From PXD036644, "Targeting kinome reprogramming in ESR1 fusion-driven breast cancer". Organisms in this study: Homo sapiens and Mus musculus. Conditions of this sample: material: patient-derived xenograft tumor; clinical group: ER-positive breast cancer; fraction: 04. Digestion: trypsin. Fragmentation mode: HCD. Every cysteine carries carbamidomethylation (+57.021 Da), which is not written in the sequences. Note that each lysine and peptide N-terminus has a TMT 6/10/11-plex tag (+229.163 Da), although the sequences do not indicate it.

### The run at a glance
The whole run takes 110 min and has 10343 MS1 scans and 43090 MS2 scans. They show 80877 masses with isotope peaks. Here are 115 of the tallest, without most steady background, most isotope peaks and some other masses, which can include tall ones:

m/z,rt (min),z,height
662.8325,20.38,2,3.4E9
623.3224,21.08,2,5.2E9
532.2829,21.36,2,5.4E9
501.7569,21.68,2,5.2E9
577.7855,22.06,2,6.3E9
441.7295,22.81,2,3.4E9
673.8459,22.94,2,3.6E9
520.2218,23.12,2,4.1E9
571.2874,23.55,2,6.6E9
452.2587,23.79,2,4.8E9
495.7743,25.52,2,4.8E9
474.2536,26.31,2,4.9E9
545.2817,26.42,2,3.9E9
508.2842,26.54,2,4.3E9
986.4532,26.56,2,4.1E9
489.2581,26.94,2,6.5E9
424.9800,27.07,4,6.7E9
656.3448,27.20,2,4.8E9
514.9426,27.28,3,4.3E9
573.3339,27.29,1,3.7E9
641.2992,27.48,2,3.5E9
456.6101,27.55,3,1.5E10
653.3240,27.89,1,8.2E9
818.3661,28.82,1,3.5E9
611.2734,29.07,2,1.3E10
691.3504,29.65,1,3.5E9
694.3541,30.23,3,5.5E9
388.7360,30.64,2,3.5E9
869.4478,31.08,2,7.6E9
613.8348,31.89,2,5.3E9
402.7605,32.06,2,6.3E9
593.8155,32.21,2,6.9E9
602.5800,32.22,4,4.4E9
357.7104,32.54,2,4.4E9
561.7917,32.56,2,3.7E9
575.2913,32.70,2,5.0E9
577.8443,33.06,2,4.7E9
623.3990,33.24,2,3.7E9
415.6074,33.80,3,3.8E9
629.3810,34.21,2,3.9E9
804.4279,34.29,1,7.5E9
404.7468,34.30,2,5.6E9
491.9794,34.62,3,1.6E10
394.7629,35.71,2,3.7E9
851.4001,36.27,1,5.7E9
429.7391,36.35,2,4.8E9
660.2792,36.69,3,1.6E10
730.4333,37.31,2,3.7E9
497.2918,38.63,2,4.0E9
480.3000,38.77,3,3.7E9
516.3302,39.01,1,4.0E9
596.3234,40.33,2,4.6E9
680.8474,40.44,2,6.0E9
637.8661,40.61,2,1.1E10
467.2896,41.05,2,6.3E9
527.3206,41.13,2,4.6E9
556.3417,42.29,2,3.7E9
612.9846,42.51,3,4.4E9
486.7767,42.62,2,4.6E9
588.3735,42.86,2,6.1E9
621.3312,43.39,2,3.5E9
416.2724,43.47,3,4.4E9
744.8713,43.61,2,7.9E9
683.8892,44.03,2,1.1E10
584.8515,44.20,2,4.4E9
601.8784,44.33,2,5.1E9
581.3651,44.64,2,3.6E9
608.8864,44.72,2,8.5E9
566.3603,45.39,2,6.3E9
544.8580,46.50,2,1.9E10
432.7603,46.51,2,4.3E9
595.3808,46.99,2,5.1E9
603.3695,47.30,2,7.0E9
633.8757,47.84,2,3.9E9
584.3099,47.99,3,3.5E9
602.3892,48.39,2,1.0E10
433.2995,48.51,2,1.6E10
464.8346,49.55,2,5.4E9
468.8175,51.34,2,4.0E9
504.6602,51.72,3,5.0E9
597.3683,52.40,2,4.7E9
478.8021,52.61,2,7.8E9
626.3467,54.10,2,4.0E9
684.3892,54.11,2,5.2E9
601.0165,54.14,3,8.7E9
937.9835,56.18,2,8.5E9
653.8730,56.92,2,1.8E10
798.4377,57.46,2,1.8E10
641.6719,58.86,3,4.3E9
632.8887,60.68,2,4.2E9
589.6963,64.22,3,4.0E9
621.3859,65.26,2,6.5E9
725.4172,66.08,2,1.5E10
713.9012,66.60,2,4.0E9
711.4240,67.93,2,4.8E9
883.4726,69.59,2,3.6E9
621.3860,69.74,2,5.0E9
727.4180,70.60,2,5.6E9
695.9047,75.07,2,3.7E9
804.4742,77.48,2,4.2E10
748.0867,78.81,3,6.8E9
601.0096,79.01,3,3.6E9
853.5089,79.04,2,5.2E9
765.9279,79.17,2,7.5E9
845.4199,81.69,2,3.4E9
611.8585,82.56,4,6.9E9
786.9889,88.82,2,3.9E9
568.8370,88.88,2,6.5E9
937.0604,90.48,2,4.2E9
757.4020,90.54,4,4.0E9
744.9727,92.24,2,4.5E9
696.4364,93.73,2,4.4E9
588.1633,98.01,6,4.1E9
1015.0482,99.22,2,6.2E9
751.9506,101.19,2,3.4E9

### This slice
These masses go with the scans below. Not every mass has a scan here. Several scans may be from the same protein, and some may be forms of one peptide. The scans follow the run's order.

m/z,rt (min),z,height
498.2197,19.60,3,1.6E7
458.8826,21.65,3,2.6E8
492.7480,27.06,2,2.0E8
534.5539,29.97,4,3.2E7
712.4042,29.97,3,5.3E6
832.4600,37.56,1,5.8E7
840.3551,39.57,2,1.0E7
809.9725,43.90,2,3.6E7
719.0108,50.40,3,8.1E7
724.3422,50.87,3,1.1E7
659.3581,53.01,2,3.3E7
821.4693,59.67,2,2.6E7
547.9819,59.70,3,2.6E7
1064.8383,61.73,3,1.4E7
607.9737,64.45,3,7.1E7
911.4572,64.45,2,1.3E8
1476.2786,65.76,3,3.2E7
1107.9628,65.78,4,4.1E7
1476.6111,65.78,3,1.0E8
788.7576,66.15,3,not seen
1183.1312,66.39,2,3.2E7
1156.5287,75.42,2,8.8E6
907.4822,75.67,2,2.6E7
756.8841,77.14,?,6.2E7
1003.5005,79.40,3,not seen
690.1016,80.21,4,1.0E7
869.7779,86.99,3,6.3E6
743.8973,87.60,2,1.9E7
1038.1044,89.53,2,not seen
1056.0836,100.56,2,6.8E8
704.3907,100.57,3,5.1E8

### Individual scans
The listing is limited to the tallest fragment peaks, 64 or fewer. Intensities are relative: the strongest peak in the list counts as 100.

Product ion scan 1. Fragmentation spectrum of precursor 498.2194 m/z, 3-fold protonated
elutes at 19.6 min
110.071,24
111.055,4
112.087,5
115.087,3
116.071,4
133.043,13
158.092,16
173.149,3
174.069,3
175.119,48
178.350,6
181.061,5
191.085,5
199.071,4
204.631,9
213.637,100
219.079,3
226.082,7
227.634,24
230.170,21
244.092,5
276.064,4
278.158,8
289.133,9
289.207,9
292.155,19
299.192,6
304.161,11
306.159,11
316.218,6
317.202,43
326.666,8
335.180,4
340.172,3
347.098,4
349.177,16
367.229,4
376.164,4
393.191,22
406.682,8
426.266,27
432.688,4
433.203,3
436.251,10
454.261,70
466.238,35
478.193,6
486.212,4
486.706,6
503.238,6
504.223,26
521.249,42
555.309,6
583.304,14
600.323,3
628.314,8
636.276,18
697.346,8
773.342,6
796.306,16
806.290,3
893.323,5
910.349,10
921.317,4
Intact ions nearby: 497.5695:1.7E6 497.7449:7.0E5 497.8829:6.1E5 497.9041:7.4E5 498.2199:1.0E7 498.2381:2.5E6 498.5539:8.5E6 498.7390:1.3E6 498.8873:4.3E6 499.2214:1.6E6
Likeliest peptide: SHENCDQSMR
ID confidence: high
Labelled peaks: y1 +R 175.119, y2 +M 306.159, y3 +S 393.191, y4 +Q 521.249, y5 +D 636.276, y6 +C 796.306, y7 +N 910.349, b1 +S 317.202, b2 +H 454.261, b2^2 227.634, b3 +E 583.304, b3^2 292.155, b4 +N 697.346, b4^2 349.177, b6^2 +CD 486.706, y1-17 158.092, y2-17 289.133, y3-17 376.164, y4-18 503.238, y4-17 504.223, y7-17 893.323, b2-18 436.251, b4-18^2 340.172, b6-17^2 478.193, a1 289.207, a2 426.266, a3 555.309, int SM-28 191.085, int SM 219.079, int EN-18 226.082, int EN 244.092, int CD 276.064, immonium H 110.071, immonium R-17 112.087, immonium C(cam) 133.043, whole tag 230.170

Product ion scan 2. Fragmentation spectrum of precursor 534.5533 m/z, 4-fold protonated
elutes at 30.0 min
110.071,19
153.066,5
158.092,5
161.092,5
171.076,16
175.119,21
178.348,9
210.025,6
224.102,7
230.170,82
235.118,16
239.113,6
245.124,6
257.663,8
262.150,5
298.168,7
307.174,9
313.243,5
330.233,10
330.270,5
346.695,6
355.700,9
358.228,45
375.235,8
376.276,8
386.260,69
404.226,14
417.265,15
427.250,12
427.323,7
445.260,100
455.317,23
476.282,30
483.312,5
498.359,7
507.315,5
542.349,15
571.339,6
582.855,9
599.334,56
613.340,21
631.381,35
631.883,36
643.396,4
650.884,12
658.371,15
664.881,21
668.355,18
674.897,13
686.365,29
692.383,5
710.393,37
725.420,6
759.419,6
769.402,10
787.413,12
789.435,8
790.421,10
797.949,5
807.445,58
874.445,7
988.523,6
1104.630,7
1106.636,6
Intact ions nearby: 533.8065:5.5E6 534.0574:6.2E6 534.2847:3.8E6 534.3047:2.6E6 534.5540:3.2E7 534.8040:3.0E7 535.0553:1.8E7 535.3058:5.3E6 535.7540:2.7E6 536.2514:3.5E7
Likeliest peptide: QSPGSTSPKPPHTLSR
ID confidence: high
Labelled peaks: y1 +R 175.119, y2 +S 262.150, y3 +L 375.235, y4 +T 476.282, y5 +H 613.340, y5^2 307.174, y6 +P 710.393, y6^2 355.700, y7 +P 807.445, y7^2 404.226, y8^2 +K 582.855, y9^2 +P 631.381, y10^2 +S 674.897, y11^2 +T 725.420, b1 +Q 358.228, b2 +S 445.260, b4 +PG 599.334, b5 +S 686.365, b6 +T 787.413, b7 +S 874.445, b9^2 +PK 664.881, y1-17 158.092, y2-17 245.124, y5-18^2 298.168, y6-18 692.383, y6-18^2 346.695, y7-18 789.435, y7-17 790.421, b2-18 427.250, b5-18 668.355, b6-18 769.402, a1 330.233, a2 417.265, a4 571.339, a5 658.371, a6 759.419, int PH 235.118, int HT 239.113, int PK-28 427.323, int PK 455.317, int SPK 542.349, int TSPK 643.396, immonium H 110.071, whole tag 230.170, y9^2 13C 631.883

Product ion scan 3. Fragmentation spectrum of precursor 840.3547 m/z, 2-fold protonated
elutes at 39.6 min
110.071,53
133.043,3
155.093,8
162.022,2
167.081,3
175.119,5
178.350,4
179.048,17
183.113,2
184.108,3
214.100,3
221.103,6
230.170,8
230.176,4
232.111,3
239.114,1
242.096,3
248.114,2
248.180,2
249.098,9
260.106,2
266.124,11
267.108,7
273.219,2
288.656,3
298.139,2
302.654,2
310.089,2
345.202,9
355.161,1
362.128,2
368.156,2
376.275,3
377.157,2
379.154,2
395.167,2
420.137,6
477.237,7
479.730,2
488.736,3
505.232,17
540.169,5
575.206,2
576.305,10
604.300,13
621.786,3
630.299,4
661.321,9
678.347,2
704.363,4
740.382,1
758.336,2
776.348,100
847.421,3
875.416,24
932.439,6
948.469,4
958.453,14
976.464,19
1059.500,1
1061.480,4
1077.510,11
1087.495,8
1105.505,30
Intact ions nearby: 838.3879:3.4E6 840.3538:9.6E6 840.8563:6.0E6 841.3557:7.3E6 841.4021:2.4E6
Likeliest peptide: DCVGDVTEHQMC
ID confidence: high
Labelled peaks: y1 +C 179.048, y2 +M 310.089, y4 +HQ 575.206, b1 +D 345.202, b2 +C 505.232, b3 +V 604.300, b4 +G 661.321, b5 +D 776.348, b6 +V 875.416, b7 +T 976.464, b8 +E 1105.505, b9^2 +H 621.786, y3-18 420.137, b5-18 758.336, b7-18 958.453, b8-18 1087.495, a2 477.237, a3 576.305, a6 847.421, a7 948.469, a8 1077.510, int CV-28 232.111, int EH-28 239.114, int EH-18 249.098, int CV 260.106, int HQ 266.124, int EH 267.108, int TEH 368.156, int EHQ-18 377.157, int EHQ 395.167, immonium H 110.071, immonium C(cam) 133.043, whole tag 230.170

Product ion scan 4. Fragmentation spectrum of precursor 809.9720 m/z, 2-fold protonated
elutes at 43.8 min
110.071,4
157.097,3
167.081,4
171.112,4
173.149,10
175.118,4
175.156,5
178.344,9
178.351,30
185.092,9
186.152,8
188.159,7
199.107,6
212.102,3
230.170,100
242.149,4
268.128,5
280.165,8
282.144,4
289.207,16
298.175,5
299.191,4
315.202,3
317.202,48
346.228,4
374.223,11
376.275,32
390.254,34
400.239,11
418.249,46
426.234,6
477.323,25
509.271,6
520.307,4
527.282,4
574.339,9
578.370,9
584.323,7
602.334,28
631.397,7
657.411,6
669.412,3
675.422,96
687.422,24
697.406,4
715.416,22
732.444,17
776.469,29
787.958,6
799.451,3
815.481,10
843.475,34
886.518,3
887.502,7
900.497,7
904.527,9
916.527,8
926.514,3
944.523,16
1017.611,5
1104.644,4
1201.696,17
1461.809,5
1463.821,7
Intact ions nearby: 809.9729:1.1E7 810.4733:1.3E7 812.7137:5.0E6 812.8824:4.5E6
Likeliest peptide: STPSLQTPTTK
ID confidence: high
Labelled peaks: y1 +K 376.275, y2 +T 477.323, y3 +T 578.370, y4 +P 675.422, y5 +T 776.469, y6 +Q 904.527, y7 +L 1017.611, y8 +S 1104.644, y9 +P 1201.696, b1 +S 317.202, b2 +T 418.249, b4 +PS 602.334, b5 +L 715.416, b6 +Q 843.475, b7 +T 944.523, y4-18 657.411, y6-18 886.518, y6-17 887.502, b2-18 400.239, b4-18 584.323, b5-18 697.406, b7-18 926.514, a1 289.207, a2 390.254, a4 574.339, a5 687.422, a6 815.481, a7 916.527, int PS-28 157.097, int PS-18 167.081, int TP-28 171.112, int PS 185.092, int TP 199.107, int LQ 242.149, int PSL-18 280.165, int PSL 298.175, int PSLQ 426.234, int PSLQT 527.282, whole tag 230.170

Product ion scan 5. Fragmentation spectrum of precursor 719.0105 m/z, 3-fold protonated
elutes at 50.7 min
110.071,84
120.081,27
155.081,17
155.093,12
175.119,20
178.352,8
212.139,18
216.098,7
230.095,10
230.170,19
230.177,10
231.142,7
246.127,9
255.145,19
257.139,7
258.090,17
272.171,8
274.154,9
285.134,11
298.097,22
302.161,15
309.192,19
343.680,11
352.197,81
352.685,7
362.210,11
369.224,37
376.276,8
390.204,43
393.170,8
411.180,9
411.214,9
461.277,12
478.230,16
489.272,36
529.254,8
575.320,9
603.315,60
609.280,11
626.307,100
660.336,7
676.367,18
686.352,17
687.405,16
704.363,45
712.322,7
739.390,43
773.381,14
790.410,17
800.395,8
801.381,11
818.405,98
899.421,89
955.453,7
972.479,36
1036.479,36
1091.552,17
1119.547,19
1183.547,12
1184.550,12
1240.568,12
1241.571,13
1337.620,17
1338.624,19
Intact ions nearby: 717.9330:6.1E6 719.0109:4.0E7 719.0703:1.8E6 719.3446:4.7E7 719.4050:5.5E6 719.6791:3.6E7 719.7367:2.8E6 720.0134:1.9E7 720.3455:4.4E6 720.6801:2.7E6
Likeliest peptide: CVNTNPGFHCLPCPPR
ID confidence: high
Labelled peaks: y1 +R 175.119, y2 +P 272.171, y3 +P 369.224, y4 +C 529.254, y5 +P 626.307, y6 +L 739.390, y7 +C 899.421, y8 +H 1036.479, y9 +F 1183.547, y10 +G 1240.568, y11 +P 1337.620, b1 +C 390.204, b2 +V 489.272, b3 +N 603.315, b4 +T 704.363, b5 +N 818.405, b7 +PG 972.479, b8 +F 1119.547, y2-17 255.145, y3-17 352.197, y5-17 609.280, b4-18 686.352, b5-18 800.395, b5-17 801.381, b7-17 955.453, a1 362.210, a2 461.277, a3 575.320, a4 676.367, a5 790.410, a8 1091.552, int PG 155.081, int NT 216.098, int PC-28 230.095, int FH-28 257.139, int PC 258.090, int FH 285.134, int HC 298.097, int HCL 411.180, int PGFHCL 712.322, immonium H 110.071, immonium F 120.081, whole tag 230.170, y9 13C 1184.550, y10 13C 1241.571, y11 13C 1338.624

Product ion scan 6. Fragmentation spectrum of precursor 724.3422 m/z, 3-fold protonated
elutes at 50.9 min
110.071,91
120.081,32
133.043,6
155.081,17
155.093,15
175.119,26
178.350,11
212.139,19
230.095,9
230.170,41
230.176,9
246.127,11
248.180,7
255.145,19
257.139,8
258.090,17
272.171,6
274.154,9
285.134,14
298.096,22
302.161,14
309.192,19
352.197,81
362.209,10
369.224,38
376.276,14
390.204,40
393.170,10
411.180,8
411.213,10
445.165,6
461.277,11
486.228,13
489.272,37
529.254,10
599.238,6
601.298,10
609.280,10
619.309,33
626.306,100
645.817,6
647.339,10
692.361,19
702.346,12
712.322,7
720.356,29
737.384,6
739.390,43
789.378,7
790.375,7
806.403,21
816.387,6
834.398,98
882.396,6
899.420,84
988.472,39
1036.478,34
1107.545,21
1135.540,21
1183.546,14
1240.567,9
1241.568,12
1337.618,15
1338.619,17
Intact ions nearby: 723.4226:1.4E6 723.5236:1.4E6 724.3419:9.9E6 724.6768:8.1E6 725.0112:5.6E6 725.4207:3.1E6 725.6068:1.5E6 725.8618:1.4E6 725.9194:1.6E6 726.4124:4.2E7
Likeliest peptide: no peptide assigned

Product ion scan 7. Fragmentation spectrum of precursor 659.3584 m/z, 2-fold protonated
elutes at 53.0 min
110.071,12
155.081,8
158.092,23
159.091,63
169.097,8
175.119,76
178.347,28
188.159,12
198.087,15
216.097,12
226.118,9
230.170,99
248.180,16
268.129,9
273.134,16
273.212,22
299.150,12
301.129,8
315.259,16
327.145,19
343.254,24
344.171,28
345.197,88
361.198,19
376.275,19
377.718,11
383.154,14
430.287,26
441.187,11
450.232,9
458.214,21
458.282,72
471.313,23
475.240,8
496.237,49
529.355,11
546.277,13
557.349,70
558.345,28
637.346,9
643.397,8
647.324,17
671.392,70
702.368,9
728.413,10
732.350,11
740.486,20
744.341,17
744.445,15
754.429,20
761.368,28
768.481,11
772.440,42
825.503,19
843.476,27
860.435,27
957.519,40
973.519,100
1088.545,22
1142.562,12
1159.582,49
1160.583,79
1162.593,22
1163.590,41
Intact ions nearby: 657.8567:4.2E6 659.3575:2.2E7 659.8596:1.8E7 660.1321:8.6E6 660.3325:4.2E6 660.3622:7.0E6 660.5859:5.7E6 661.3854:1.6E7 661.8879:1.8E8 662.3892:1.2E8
Likeliest peptide: DLVNTANWR
ID confidence: high
Labelled peaks: y1 +R 175.119, y2 +W 361.198, y3 +N 475.240, y4 +A 546.277, y5 +T 647.324, y6 +N 761.368, y7 +V 860.435, y8 +L 973.519, b1 +D 345.197, b2 +L 458.282, b3 +V 557.349, b4 +N 671.392, b5 +T 772.440, b6 +A 843.476, b7 +N 957.519, y1-17 158.092, y2-17 344.171, y3-17 458.214, y6-17 744.341, b5-18 754.429, a2 430.287, a3 529.355, a4 643.397, a5 744.445, int NT-18 198.087, int NT 216.097, int NW-28 273.134, int NW 301.129, immonium W 159.091, whole tag 230.170

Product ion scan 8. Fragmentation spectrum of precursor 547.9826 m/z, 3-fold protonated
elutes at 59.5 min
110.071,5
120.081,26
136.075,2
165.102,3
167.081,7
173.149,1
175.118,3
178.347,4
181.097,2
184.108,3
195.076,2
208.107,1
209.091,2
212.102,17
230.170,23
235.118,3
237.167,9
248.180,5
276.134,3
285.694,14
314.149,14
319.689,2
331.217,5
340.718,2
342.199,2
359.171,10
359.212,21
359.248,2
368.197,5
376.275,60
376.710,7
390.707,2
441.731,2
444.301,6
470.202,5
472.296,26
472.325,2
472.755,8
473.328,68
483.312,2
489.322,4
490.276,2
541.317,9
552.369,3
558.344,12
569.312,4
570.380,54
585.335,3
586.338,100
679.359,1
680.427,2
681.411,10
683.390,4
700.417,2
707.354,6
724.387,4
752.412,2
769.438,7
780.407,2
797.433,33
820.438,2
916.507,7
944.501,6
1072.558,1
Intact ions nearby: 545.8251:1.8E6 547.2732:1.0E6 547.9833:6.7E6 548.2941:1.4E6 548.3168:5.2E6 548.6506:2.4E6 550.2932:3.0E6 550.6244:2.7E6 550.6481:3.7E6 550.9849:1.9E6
Likeliest peptide: ELNPNFQPPK
ID confidence: high
Labelled peaks: y1 +K 376.275, y2 +P 473.328, y2^2 237.167, y3 +P 570.380, y3^2 285.694, b1 +E 359.212, b2 +L 472.296, b3 +N 586.338, b4 +P 683.390, b5 +N 797.433, b6 +F 944.501, b7 +Q 1072.558, y1-17 359.248, y3-18 552.369, y4-18 680.427, y4-17 681.411, b3-17 569.312, b5-17 780.407, a1 331.217, a2 444.301, a3 558.344, a5 769.438, a6 916.507, int NP-28 184.108, int NP 212.102, int FQ 276.134, int PNF 359.171, immonium F 120.081, whole tag 230.170

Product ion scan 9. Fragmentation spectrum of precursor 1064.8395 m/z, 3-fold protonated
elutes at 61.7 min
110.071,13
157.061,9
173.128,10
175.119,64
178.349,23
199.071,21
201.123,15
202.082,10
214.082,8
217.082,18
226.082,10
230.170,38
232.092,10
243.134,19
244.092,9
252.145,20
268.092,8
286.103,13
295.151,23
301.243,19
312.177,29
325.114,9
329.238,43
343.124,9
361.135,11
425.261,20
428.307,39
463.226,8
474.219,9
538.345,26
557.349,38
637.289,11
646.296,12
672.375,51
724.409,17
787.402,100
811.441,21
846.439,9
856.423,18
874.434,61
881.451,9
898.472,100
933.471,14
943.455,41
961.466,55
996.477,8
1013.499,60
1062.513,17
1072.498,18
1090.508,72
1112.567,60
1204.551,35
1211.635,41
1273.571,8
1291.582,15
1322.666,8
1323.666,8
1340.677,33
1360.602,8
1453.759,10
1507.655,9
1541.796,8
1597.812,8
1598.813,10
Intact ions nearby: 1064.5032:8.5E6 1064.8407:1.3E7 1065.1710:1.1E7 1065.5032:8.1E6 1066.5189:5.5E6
Likeliest peptide: unknown
A peptide near this m/z would explain some peaks: VVEDDSSENSSESGSLEVVDSSGEIIHR, charge 3, m/z 1064.51; its peaks: y1 175.119, y2 312.177, y3 425.261, b2 428.307, y4 538.345, b3 557.349, b4 672.375, y6 724.409, b5 787.402, y7 811.441, b6 874.434, y8 898.472, b7 961.466, y9 1013.499, b8 1090.508, y10 1112.567, b9 1204.551, y11 1211.635, b10 1291.582, y12 1340.677, y13 1453.759, b12 1507.655, y15 1597.812

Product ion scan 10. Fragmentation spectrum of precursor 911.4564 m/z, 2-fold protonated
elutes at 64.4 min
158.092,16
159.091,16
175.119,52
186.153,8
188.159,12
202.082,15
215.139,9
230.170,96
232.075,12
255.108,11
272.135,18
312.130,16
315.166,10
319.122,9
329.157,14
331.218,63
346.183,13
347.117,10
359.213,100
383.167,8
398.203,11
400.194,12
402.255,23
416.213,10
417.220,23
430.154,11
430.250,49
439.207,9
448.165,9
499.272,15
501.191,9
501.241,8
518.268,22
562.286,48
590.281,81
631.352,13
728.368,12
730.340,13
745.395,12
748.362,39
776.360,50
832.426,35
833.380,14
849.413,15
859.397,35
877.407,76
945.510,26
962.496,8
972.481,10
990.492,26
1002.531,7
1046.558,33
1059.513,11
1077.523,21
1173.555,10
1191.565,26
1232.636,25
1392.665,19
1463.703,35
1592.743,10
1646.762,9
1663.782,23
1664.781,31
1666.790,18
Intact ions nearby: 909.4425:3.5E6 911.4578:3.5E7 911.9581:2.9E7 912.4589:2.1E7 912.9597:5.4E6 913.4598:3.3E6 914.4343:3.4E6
Likeliest peptide: EACWTISNITAGNR
ID confidence: high
Labelled peaks: y1 +R 175.119, y3 +GN 346.183, y4 +A 417.220, y5 +T 518.268, y6 +I 631.352, y7 +N 745.395, y8 +S 832.426, y9 +I 945.510, y10 +T 1046.558, y11 +W 1232.636, y12 +C 1392.665, y13 +A 1463.703, b1 +E 359.213, b2 +A 430.250, b3 +C 590.281, b4 +W 776.360, b5 +T 877.407, b6 +I 990.492, b7 +S 1077.523, b8 +N 1191.565, y1-17 158.092, y2-17 272.135, y3-17 329.157, y4-17 400.194, y5-17 501.241, y7-17 728.368, b5-18 859.397, b6-18 972.481, b7-18 1059.513, b8-18 1173.555, a1 331.218, a2 402.255, a3 562.286, a4 748.362, a5 849.413, a6 962.496, int SN 202.082, int TI 215.139, int AC 232.075, int ISN 315.166, int CW-28 319.122, int CW 347.117, int TISN 416.213, int CWT-18 430.154, int CWT 448.165, immonium W 159.091, whole tag 230.170

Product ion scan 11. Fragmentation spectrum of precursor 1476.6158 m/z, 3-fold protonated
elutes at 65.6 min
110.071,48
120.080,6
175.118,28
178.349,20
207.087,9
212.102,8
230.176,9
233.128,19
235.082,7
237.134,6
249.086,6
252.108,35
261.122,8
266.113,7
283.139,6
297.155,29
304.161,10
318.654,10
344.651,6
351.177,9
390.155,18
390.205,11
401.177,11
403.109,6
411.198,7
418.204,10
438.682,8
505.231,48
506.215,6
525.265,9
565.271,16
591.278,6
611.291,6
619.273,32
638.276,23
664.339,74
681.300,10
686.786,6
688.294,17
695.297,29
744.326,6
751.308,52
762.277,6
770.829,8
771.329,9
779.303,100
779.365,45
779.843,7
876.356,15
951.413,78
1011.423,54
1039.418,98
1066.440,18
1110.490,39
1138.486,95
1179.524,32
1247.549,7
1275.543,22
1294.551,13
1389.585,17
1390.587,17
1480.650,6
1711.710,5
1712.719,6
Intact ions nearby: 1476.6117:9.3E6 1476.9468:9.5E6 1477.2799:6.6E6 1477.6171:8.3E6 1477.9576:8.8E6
Likeliest peptide: CDNCPYVHNPAQIDTDNNGEGDACSVDIDGDDVFNER via the M+1 peak
ID confidence: fairly high
Other possibilities: CDNCPYVHNPAQIDTDNN(+0.98)GEGDACSVDIDGDDVFNER - very low
Labelled peaks, assuming the first: y1 +R 175.118, y2 +E 304.161, y3 +N 418.204, y4 +F 565.271, y4^2 283.139, y5 +V 664.339, y6 +D 779.365, y8 +GD 951.413, y9 +D 1066.440, y10 +I 1179.524, y11 +D 1294.551, y13 +SV 1480.650, y15 +AC 1711.710, b2 +CD 505.231, b3 +N 619.273, b4 +C 779.303, b5 +P 876.356, b6 +Y 1039.418, b7 +V 1138.486, b8 +H 1275.543, b8^2 638.276, b9 +N 1389.585, b9^2 695.297, y3-17 401.177, b4-17 762.277, b9-17^2 686.786, b11-17^2 770.829, a3 591.278, a4 751.308, a6 1011.423, a7 1110.490, a8 1247.549, int NP 212.102, int PY-28 233.128, int VH 237.134, int HN 252.108, int PY 261.122, int PAQ 297.155, int VHN 351.177, int DGDD 403.109, int NPAQ 411.198, int PAQID 525.265, int PYVHN 611.291, immonium H 110.071, immonium F 120.080, b11-17^2 13C 771.329, b9 13C 1390.587, y15 13C 1712.719

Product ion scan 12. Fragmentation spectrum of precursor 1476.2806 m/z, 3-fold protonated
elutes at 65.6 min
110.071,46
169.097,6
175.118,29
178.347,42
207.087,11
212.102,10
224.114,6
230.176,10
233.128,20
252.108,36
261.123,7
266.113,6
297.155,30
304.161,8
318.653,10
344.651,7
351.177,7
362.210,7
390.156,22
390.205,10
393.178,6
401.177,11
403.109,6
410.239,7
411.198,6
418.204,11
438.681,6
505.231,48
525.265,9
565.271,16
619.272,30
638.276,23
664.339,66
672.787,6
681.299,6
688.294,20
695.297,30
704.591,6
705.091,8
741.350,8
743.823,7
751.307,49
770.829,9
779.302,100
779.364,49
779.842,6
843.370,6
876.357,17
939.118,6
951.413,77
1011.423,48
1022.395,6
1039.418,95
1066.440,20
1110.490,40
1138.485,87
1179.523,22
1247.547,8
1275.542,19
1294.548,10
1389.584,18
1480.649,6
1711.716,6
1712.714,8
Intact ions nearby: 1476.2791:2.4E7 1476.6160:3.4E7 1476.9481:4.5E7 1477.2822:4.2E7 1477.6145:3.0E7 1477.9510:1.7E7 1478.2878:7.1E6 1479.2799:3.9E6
Likeliest peptide: CDNCPYVHNPAQIDTDNNGEGDACSVDIDGDDVFNER
ID confidence: high
Labelled peaks: y1 +R 175.118, y2 +E 304.161, y3 +N 418.204, y4 +F 565.271, y5 +V 664.339, y6 +D 779.364, y8 +GD 951.413, y9 +D 1066.440, y10 +I 1179.523, y11 +D 1294.548, y13 +SV 1480.649, y15 +AC 1711.716, b1 +C 390.205, b2 +D 505.231, b3 +N 619.272, b4 +C 779.302, b5 +P 876.357, b6 +Y 1039.418, b7 +V 1138.485, b8 +H 1275.542, b8^2 638.276, b9 +N 1389.584, b9^2 695.297, b10^2 +P 743.823, b12^2 +AQ 843.370, y3-17 401.177, b6-17 1022.395, b11-17^2 770.829, a1 362.210, a4 751.307, a6 1011.423, a7 1110.490, a8 1247.547, int PA 169.097, int NP 212.102, int HN-28 224.114, int PY-28 233.128, int HN 252.108, int PY 261.123, int PAQ 297.155, int VHN 351.177, int DGDD 403.109, int PAQI 410.239, int NPAQ 411.198, int PAQID 525.265, immonium H 110.071, y15 13C 1712.714

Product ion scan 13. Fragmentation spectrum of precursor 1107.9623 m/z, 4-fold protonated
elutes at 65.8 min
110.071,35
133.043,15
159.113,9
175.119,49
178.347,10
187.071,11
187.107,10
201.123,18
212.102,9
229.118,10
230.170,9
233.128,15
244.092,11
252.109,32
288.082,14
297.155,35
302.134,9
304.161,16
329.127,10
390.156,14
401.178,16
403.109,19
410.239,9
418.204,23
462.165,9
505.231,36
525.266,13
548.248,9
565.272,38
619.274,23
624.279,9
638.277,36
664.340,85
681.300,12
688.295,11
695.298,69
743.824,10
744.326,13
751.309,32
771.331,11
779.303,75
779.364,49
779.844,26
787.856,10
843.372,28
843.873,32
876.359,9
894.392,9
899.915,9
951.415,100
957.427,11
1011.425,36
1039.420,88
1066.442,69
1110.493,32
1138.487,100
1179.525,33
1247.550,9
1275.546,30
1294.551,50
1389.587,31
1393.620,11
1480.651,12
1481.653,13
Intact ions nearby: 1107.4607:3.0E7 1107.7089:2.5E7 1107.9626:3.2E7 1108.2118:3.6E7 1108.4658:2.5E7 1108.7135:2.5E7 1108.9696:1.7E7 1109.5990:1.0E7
Likeliest peptide: CDNCPYVHNPAQIDTDNNGEGDACSVDIDGDDVFNER via the M+2 peak
ID confidence: low
Other possibilities: CDNCPYVHNPAQIDTDNN(+0.98)GEGDACSVDIDGDDVFNER via the M+1 peak - very low; CDNCPYVHNPAQIDTDN(+0.98)NGEGDACSVDIDGDDVFNER via the M+1 peak - very low
Labelled peaks, assuming the first: y1 +R 175.119, y2 +E 304.161, y3 +N 418.204, y4 +F 565.272, y5 +V 664.340, y6 +D 779.364, y7 +D 894.392, y8 +G 951.415, y9 +D 1066.442, y10 +I 1179.525, y11 +D 1294.551, y12 +V 1393.620, y13 +S 1480.651, b2 +CD 505.231, b3 +N 619.274, b4 +C 779.303, b5 +P 876.359, b6 +Y 1039.420, b7 +V 1138.487, b8 +H 1275.546, b8^2 638.277, b9 +N 1389.587, b9^2 695.298, b10^2 +P 743.824, b12^2 +AQ 843.372, b13^2 +I 899.915, b14^2 +D 957.427, y3-17 401.178, y4-17 548.248, a4 751.309, a6 1011.425, a7 1110.493, a8 1247.550, int SV-28 159.113, int GE 187.071, int SV 187.107, int ID-28 201.123, int NP 212.102, int ID 229.118, int NE 244.092, int HN 252.109, int DGD 288.082, int PAQ 297.155, int SVD 302.134, int DGDD 403.109, int PAQI 410.239, int CSVD 462.165, int PAQID 525.266, immonium H 110.071, immonium C(cam) 133.043, whole tag 230.170, b10^2 13C 744.326, b12^2 13C 843.873, y13 13C 1481.653

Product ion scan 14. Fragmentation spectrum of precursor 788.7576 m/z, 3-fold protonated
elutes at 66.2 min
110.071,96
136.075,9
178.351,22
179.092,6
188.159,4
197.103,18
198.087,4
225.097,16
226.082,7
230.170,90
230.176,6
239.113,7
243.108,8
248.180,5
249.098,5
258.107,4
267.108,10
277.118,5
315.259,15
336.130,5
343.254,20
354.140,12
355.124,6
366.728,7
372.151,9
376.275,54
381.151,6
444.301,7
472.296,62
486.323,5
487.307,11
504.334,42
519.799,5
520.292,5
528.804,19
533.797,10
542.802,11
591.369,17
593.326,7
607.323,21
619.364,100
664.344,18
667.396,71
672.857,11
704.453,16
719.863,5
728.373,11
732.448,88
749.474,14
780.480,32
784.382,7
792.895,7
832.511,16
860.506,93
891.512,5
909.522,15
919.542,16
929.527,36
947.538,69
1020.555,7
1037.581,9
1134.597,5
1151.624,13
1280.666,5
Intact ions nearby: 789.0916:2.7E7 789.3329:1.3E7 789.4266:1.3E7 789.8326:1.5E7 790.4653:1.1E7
Likeliest peptide: IEFLQSHENQEIYQK
ID confidence: high
Labelled peaks: y1 +K 376.275, y2 +Q 504.334, y3 +Y 667.396, y4 +I 780.480, y5 +E 909.522, y6 +Q 1037.581, y7 +N 1151.624, y8 +E 1280.666, b1 +I 343.254, b2 +E 472.296, b3 +F 619.364, b4 +L 732.448, b5 +Q 860.506, b6 +S 947.538, b7^2 +H 542.802, b8^2 +E 607.323, b9^2 +N 664.344, b10^2 +Q 728.373, b11^2 +E 792.895, y2-18 486.323, y2-17 487.307, y5-18 891.512, y6-17 1020.555, y7-17 1134.597, b6-18 929.527, b7-18^2 533.797, b10-17^2 719.863, b11-17^2 784.382, a1 315.259, a2 444.301, a3 591.369, a4 704.453, a5 832.511, a6 919.542, int SH-28 197.103, int SH 225.097, int HE-28 239.113, int NQ 243.108, int HE-18 249.098, int QE 258.107, int HE 267.108, int EF 277.118, int SHE-18 336.130, int SHE 354.140, int ENQ 372.151, int HEN 381.151, immonium H 110.071, immonium Y 136.075, whole tag 230.170

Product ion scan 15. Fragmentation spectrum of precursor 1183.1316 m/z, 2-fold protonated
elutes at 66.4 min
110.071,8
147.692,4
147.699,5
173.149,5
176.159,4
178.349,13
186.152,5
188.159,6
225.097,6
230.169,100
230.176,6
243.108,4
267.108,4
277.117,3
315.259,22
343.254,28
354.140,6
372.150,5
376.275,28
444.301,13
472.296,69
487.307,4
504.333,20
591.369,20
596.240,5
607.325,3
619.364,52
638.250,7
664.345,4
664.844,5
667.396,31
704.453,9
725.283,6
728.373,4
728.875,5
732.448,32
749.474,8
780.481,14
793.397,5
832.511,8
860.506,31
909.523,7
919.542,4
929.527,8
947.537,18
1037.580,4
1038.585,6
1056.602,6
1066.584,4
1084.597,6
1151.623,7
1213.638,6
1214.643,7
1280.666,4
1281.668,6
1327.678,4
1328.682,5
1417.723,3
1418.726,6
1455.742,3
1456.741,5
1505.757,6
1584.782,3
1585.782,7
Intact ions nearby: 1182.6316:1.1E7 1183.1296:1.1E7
Likeliest peptide: IEFLQSHENQEIYQK via the M+1 peak
ID confidence: high
Labelled peaks: y1 +K 376.275, y2 +Q 504.333, y3 +Y 667.396, y4 +I 780.481, y5 +E 909.523, y6 +Q 1037.580, y7 +N 1151.623, y8 +E 1280.666, y9 +H 1417.723, b1 +I 343.254, b2 +E 472.296, b3 +F 619.364, b4 +L 732.448, b5 +Q 860.506, b6 +S 947.537, b7 +H 1084.597, b8 +E 1213.638, b8^2 607.325, b9 +N 1327.678, b9^2 664.345, b10 +Q 1455.742, b10^2 728.373, b11 +E 1584.782, y2-17 487.307, b6-18 929.527, b7-18 1066.584, a1 315.259, a2 444.301, a3 591.369, a4 704.453, a5 832.511, a6 919.542, a7 1056.602, int SH 225.097, int NQ 243.108, int HE 267.108, int EF 277.117, int SHE 354.140, int ENQ 372.150, immonium H 110.071, whole tag 230.169, b9^2 13C 664.844, b10^2 13C 728.875, y6 13C 1038.585, b8 13C 1214.643, y8 13C 1281.668, b9 13C 1328.682, y9 13C 1418.726, b10 13C 1456.741, b11 13C 1585.782

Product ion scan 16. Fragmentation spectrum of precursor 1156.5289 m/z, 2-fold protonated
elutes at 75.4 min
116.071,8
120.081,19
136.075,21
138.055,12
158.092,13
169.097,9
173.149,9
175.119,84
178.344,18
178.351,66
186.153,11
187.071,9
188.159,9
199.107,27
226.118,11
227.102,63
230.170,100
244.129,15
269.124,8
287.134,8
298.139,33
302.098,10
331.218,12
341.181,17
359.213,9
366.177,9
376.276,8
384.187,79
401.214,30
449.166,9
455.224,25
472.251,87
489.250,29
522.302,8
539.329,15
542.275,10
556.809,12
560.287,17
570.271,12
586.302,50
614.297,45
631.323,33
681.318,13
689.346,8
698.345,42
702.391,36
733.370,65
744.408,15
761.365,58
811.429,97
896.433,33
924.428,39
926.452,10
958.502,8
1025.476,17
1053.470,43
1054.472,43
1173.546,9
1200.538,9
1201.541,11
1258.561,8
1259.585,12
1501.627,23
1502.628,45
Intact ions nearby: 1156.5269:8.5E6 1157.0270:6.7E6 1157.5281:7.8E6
Likeliest peptide: ED(-18.01)GTFYEFGEDIPEAPER
ID confidence: medium
Other possibilities: EDGT(-18.01)FYEFGEDIPEAPER - very low
Labelled peaks, assuming the first: y1 +R 175.119, y3 +PE 401.214, y4 +A 472.251, y6 +PE 698.345, y7 +I 811.429, y8 +D 926.452, y11 +FGE 1259.585, b1 +E 359.213, b4 +D(-18.01)GT 614.297, b5 +F 761.365, b6 +Y 924.428, b7 +E 1053.470, b8 +F 1200.538, b11 +GED 1501.627, y1-17 158.092, y2-17 287.134, y3-17 384.187, y4-17 455.224, y6-17 681.318, a1 331.218, a4 586.302, a5 733.370, a6 896.433, a7 1025.476, int AP 169.097, int GE 187.071, int PE-28 199.107, int PE 227.102, int PEA 298.139, int GED 302.098, int FGED 449.166, immonium F 120.081, immonium Y 136.075, whole tag 230.170, b7 13C 1054.472, b8 13C 1201.541

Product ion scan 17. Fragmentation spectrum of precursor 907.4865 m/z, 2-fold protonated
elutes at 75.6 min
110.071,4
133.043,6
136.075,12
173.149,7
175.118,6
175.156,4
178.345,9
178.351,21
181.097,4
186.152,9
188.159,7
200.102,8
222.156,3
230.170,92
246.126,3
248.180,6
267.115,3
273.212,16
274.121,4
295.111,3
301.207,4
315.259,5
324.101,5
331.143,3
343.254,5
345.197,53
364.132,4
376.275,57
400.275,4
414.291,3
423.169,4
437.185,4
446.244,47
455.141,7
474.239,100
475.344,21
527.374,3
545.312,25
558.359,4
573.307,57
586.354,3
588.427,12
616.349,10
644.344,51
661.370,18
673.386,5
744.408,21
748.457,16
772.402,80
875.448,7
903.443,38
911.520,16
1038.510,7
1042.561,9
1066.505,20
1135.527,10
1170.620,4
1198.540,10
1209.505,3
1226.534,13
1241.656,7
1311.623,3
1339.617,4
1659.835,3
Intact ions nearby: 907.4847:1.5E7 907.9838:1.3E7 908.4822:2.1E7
Likeliest peptide: DEVAQMYCLVK
ID confidence: fairly high
Labelled peaks: y1 +K 376.275, y2 +V 475.344, y3 +L 588.427, y4 +C 748.457, y5 +Y 911.520, y6 +M 1042.561, y7 +Q 1170.620, y8 +A 1241.656, b1 +D 345.197, b2 +E 474.239, b3 +V 573.307, b4 +A 644.344, b5 +Q 772.402, b6 +M 903.443, b7 +Y 1066.505, b8 +C 1226.534, b9 +L 1339.617, b8-17 1209.505, a2 446.244, a3 545.312, a4 616.349, a5 744.408, a6 875.448, a7 1038.510, a8 1198.540, a9 1311.623, int AQ 200.102, int CL-28 246.126, int MY-28 267.115, int CL 274.121, int MY 295.111, int YC 324.101, int AQM 331.143, int QMY 423.169, int YCL 437.185, int MYC 455.141, immonium C(cam) 133.043, immonium Y 136.075, whole tag 230.170

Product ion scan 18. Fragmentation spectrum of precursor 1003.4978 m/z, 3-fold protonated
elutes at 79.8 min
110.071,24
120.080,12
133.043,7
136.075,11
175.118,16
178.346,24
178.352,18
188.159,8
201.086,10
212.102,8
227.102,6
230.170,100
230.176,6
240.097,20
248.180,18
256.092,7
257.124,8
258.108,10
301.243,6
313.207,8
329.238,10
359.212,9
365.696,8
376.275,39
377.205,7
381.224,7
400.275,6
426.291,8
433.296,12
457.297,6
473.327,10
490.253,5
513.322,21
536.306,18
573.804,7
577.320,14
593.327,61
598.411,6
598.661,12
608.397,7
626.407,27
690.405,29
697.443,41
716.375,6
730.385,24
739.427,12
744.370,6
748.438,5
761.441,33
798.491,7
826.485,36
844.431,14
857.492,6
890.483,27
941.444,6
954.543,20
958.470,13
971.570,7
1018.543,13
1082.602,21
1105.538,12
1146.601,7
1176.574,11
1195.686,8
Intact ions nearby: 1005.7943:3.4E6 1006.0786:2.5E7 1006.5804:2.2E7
Likeliest peptide: M(+15.99)LSLAEQQLVDCAQAFNNHGCK
ID confidence: high
Labelled peaks: y1 +K 376.275, y2 +C 536.306, y3 +G 593.327, y4 +H 730.385, y4^2 365.696, y5 +N 844.431, y6 +N 958.470, y7 +F 1105.538, y8 +A 1176.574, b1 +M(+15.99) 377.205, b3 +LS 577.320, b4 +L 690.405, b5 +A 761.441, b6 +E 890.483, b7 +Q 1018.543, b8 +Q 1146.601, y6-17 941.444, b2-64 426.291, b3-64 513.322, b4-64 626.407, b5-64 697.443, b6-64 826.485, b7-64 954.543, b8-64 1082.602, b9-64 1195.686, immonium H 110.071, immonium F 120.080, immonium C(cam) 133.043, whole tag 230.170

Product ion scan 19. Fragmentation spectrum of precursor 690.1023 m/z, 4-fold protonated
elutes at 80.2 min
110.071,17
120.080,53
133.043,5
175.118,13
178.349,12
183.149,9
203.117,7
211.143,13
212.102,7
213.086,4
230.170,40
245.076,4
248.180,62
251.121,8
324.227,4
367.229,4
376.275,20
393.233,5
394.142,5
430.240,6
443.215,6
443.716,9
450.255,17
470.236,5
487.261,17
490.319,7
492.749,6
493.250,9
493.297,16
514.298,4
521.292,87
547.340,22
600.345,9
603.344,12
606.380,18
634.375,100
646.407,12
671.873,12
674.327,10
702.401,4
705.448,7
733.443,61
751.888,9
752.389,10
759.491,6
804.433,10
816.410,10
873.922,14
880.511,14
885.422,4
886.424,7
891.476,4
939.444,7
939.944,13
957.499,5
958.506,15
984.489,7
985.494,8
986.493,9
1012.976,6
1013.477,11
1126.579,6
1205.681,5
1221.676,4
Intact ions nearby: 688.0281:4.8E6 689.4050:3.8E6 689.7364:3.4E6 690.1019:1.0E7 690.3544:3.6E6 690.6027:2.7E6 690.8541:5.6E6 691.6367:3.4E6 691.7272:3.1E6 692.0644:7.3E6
Likeliest peptide: none found

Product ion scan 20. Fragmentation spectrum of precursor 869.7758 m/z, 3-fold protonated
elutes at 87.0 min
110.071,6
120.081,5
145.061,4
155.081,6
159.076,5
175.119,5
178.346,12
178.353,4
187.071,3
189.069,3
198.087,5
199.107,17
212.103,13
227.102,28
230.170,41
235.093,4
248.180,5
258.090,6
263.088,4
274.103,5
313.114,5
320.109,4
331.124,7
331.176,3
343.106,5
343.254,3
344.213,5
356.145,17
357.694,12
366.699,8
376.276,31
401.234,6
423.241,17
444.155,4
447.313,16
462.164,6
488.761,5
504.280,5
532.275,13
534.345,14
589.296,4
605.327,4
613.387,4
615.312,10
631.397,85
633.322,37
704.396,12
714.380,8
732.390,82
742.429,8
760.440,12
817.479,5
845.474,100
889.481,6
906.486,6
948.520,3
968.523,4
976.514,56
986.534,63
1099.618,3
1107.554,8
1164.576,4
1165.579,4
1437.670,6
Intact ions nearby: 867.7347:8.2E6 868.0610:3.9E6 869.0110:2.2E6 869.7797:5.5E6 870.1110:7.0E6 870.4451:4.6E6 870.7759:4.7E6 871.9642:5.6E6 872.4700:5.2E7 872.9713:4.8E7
Likeliest peptide: NGMTVLMMGSADALPEEPSAK
ID confidence: high
Labelled peaks: y1 +K 376.276, y2 +A 447.313, y3 +S 534.345, y4 +P 631.397, y5 +E 760.440, y6 +E 889.481, y7 +P 986.534, y8 +L 1099.618, b1 +N 344.213, b2 +G 401.234, b3 +M 532.275, b4 +T 633.322, b5 +V 732.390, b6 +L 845.474, b7 +M 976.514, b8 +M 1107.554, b9 +G 1164.576, b12 +SAD 1437.670, y4-18 613.387, y5-18 742.429, y7-18 968.523, b4-18 615.312, b5-18 714.380, a3 504.280, a4 605.327, a5 704.396, a6 817.479, a7 948.520, int GS 145.061, int SA 159.076, int AD 187.071, int GM 189.069, int PE-28 199.107, int PE 227.102, int MM-28 235.093, int MM 263.088, int SAD 274.103, int MMG 320.109, int GSAD 331.124, int PEE 356.145, whole tag 230.170, b9 13C 1165.579

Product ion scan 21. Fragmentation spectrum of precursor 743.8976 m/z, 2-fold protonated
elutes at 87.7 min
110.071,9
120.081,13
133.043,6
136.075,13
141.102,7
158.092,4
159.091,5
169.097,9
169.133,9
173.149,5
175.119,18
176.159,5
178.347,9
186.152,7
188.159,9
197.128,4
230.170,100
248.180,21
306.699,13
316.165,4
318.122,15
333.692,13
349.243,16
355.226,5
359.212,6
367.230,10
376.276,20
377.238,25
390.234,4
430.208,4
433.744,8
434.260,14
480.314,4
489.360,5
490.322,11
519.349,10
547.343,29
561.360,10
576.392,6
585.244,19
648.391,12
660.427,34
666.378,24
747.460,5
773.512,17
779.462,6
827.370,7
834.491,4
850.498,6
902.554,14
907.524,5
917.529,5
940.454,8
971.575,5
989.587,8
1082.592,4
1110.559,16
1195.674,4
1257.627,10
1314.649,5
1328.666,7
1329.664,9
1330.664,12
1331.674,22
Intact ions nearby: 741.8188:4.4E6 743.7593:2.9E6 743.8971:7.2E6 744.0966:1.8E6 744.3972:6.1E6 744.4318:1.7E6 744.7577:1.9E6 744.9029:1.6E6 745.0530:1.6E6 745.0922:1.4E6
Likeliest peptide: FGLLLESYCR
ID confidence: high
Labelled peaks: y1 +R 175.119, y4 +SYC 585.244, y6 +LE 827.370, y7 +L 940.454, y9 +GL 1110.559, b1 +F 377.238, b2 +G 434.260, b3 +L 547.343, b4 +L 660.427, b5 +L 773.512, b6 +E 902.554, b7 +S 989.587, y1-17 158.092, y2-17 318.122, b7-18 971.575, a1 349.243, a3 519.349, immonium F 120.081, immonium C(cam) 133.043, immonium Y 136.075, whole tag 230.170

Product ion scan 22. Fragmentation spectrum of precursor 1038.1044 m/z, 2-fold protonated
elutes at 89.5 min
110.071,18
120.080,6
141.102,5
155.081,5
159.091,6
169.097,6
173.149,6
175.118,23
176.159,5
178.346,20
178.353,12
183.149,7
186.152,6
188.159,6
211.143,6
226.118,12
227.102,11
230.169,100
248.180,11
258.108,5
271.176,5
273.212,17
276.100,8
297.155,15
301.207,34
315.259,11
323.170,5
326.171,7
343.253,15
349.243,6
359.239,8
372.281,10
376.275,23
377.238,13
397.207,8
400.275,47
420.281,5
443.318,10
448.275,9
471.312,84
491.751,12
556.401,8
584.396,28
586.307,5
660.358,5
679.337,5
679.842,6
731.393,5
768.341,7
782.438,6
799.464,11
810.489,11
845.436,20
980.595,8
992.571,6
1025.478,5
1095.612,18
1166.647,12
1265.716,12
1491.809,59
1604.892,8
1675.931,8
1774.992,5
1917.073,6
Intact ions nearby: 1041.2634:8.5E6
Likeliest peptide: AVALPEVAPAQPLTEALR
ID confidence: high
Labelled peaks: y1 +R 175.118, y3 +AL 359.239, y7 799.464, y10 +PAQ 1095.612, y11 +A 1166.647, y12 +V 1265.716, y14 +PE 1491.809, y15 +L 1604.892, y16 +A 1675.931, y17 +V 1774.992, b1 +A 301.207, b2 +V 400.275, b3 +A 471.312, b4 +L 584.396, b6 +PE 810.489, b8 +VA 980.595, y2-17 271.176, y7-17 782.438, a1 273.212, a2 372.281, a3 443.318, a4 556.401, int AP-28 141.102, int AP 169.097, int LP-28 183.149, int LP 211.143, int QP 226.118, int PE 227.102, int PAQ 297.155, int PEV 326.171, int PEVA 397.207, whole tag 230.169

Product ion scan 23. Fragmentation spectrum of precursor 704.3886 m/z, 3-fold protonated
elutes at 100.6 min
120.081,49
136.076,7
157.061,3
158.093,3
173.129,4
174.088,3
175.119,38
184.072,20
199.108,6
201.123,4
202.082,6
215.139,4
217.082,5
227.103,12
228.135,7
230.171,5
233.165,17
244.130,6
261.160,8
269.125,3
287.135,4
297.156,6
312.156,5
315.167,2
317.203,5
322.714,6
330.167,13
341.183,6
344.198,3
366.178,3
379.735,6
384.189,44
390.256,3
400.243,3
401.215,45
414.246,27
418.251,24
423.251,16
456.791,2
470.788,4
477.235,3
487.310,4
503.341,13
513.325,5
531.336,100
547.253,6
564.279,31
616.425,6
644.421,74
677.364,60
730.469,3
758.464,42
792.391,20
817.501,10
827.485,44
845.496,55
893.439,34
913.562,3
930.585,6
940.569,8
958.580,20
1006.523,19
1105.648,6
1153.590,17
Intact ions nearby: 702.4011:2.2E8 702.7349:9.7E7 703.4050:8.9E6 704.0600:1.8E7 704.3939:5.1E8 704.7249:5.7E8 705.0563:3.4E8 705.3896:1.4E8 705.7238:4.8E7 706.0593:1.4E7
Likeliest peptide: STLINSLFLTDLYPER
ID confidence: high
Labelled peaks: y1 +R 175.119, y3 +PE 401.215, y4 +Y 564.279, y5 +L 677.364, y6 +D 792.391, y7 +T 893.439, y8 +L 1006.523, y9 +F 1153.590, b1 +S 317.203, b2 +T 418.251, b3 +L 531.336, b4 +I 644.421, b5 +N 758.464, b6 +S 845.496, b7 +L 958.580, b8 +F 1105.648, y1-17 158.093, y2-17 287.135, y3-17 384.189, y4-17 547.253, b2-18 400.243, b3-18 513.325, b6-18 827.485, b7-18 940.569, a2 390.256, a3 503.341, a4 616.425, a5 730.469, a6 817.501, a7 930.585, int SL-28 173.129, int NS-28 174.088, int NS-18 184.072, int PE-28 199.108, int SL 201.123, int NS 202.082, int TL 215.139, int TD 217.082, int PE 227.103, int IN 228.135, int LF-28 233.165, int LF 261.160, int INS-18 297.156, int LTD-18 312.156, int INS 315.167, int LTD 330.167, int FLTD 477.235, immonium F 120.081, immonium Y 136.076, whole tag 230.171

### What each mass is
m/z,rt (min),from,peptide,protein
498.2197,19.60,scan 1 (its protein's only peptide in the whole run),SHENCDQSMR,Stk3 (rests on one peptide)
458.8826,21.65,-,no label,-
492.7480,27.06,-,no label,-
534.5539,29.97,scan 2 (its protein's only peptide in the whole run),QSPGSTSPKPPHTLSR,RRP8 (rests on one peptide)
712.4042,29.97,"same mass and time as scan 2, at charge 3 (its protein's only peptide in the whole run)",QSPGSTSPKPPHTLSR,RRP8 (rests on one peptide)
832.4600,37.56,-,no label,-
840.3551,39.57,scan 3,DCVGDVTEHQMC,Thbs2
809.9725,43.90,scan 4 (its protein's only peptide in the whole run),STPSLQTPTTK,MTA3 (rests on one peptide)
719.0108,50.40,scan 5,CVNTNPGFHCLPCPPR,Thbs2
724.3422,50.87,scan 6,no label,-
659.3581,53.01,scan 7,DLVNTANWR,DSC2
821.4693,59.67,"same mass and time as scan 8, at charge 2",ELNPNFQPPK,NARS1
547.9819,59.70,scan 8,ELNPNFQPPK,NARS1
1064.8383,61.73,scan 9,no label,-
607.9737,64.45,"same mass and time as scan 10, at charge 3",EACWTISNITAGNR,KPNA1 (or a close relative)
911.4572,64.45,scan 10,EACWTISNITAGNR,KPNA1 (or a close relative)
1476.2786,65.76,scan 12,CDNCPYVHNPAQIDTDNNGEGDACSVDIDGDDVFNER,Thbs2
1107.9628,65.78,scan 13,CDNCPYVHNPAQIDTDNNGEGDACSVDIDGDDVFNER via the M+2 peak (uncertain),Thbs2
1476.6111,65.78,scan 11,CDNCPYVHNPAQIDTDNNGEGDACSVDIDGDDVFNER via the M+1 peak,Thbs2
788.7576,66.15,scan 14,IEFLQSHENQEIYQK,KPNA1 (or a close relative)
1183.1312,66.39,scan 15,IEFLQSHENQEIYQK via the M+1 peak,KPNA1 (or a close relative)
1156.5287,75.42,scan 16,ED(-18.01)GTFYEFGEDIPEAPER (site uncertain),NARS1
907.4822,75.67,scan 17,DEVAQMYCLVK,PIK3CA
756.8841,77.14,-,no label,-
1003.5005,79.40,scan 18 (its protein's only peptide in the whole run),M(+15.99)LSLAEQQLVDCAQAFNNHGCK,Ctsh (rests on one peptide)
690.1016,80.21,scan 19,no label,-
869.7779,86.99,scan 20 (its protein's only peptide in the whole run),NGMTVLMMGSADALPEEPSAK,Usp14 (rests on one peptide)
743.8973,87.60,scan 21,FGLLLESYCR,PIK3CA
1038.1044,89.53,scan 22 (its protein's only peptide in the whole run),AVALPEVAPAQPLTEALR,BRAT1 (rests on one peptide)
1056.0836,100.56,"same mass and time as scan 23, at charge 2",STLINSLFLTDLYPER,SEPTIN2
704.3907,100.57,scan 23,STLINSLFLTDLYPER,SEPTIN2

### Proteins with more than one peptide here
- Scans 3, 5, 11, 12 and 13: 3 peptides of Thrombospondin-2 (Thbs2, Q03350, Mus musculus). These scans cover residues 532-543, 610-625 and 776-812 of its 1172 residues.
- Scans 8 and 16: 2 peptides of Asparagine--tRNA ligase, cytoplasmic (NARS1, O43776, Homo sapiens). These scans cover residues 376-385 and 408-425 of its 548 residues.
- Scans 10, 14 and 15: 2 peptides of Importin subunit alpha-5 (KPNA1, P52294, Homo sapiens). These scans cover residues 357-370 and 481-495 of its 538 residues. Each could also come from a close relative.
- Scans 17 and 21: 2 peptides of Phosphatidylinositol 4,5-bisphosphate 3-kinase catalytic subunit alpha isoform (PIK3CA, P42336, Homo sapiens). These scans cover residues 578-588 and 684-693 of its 1068 residues.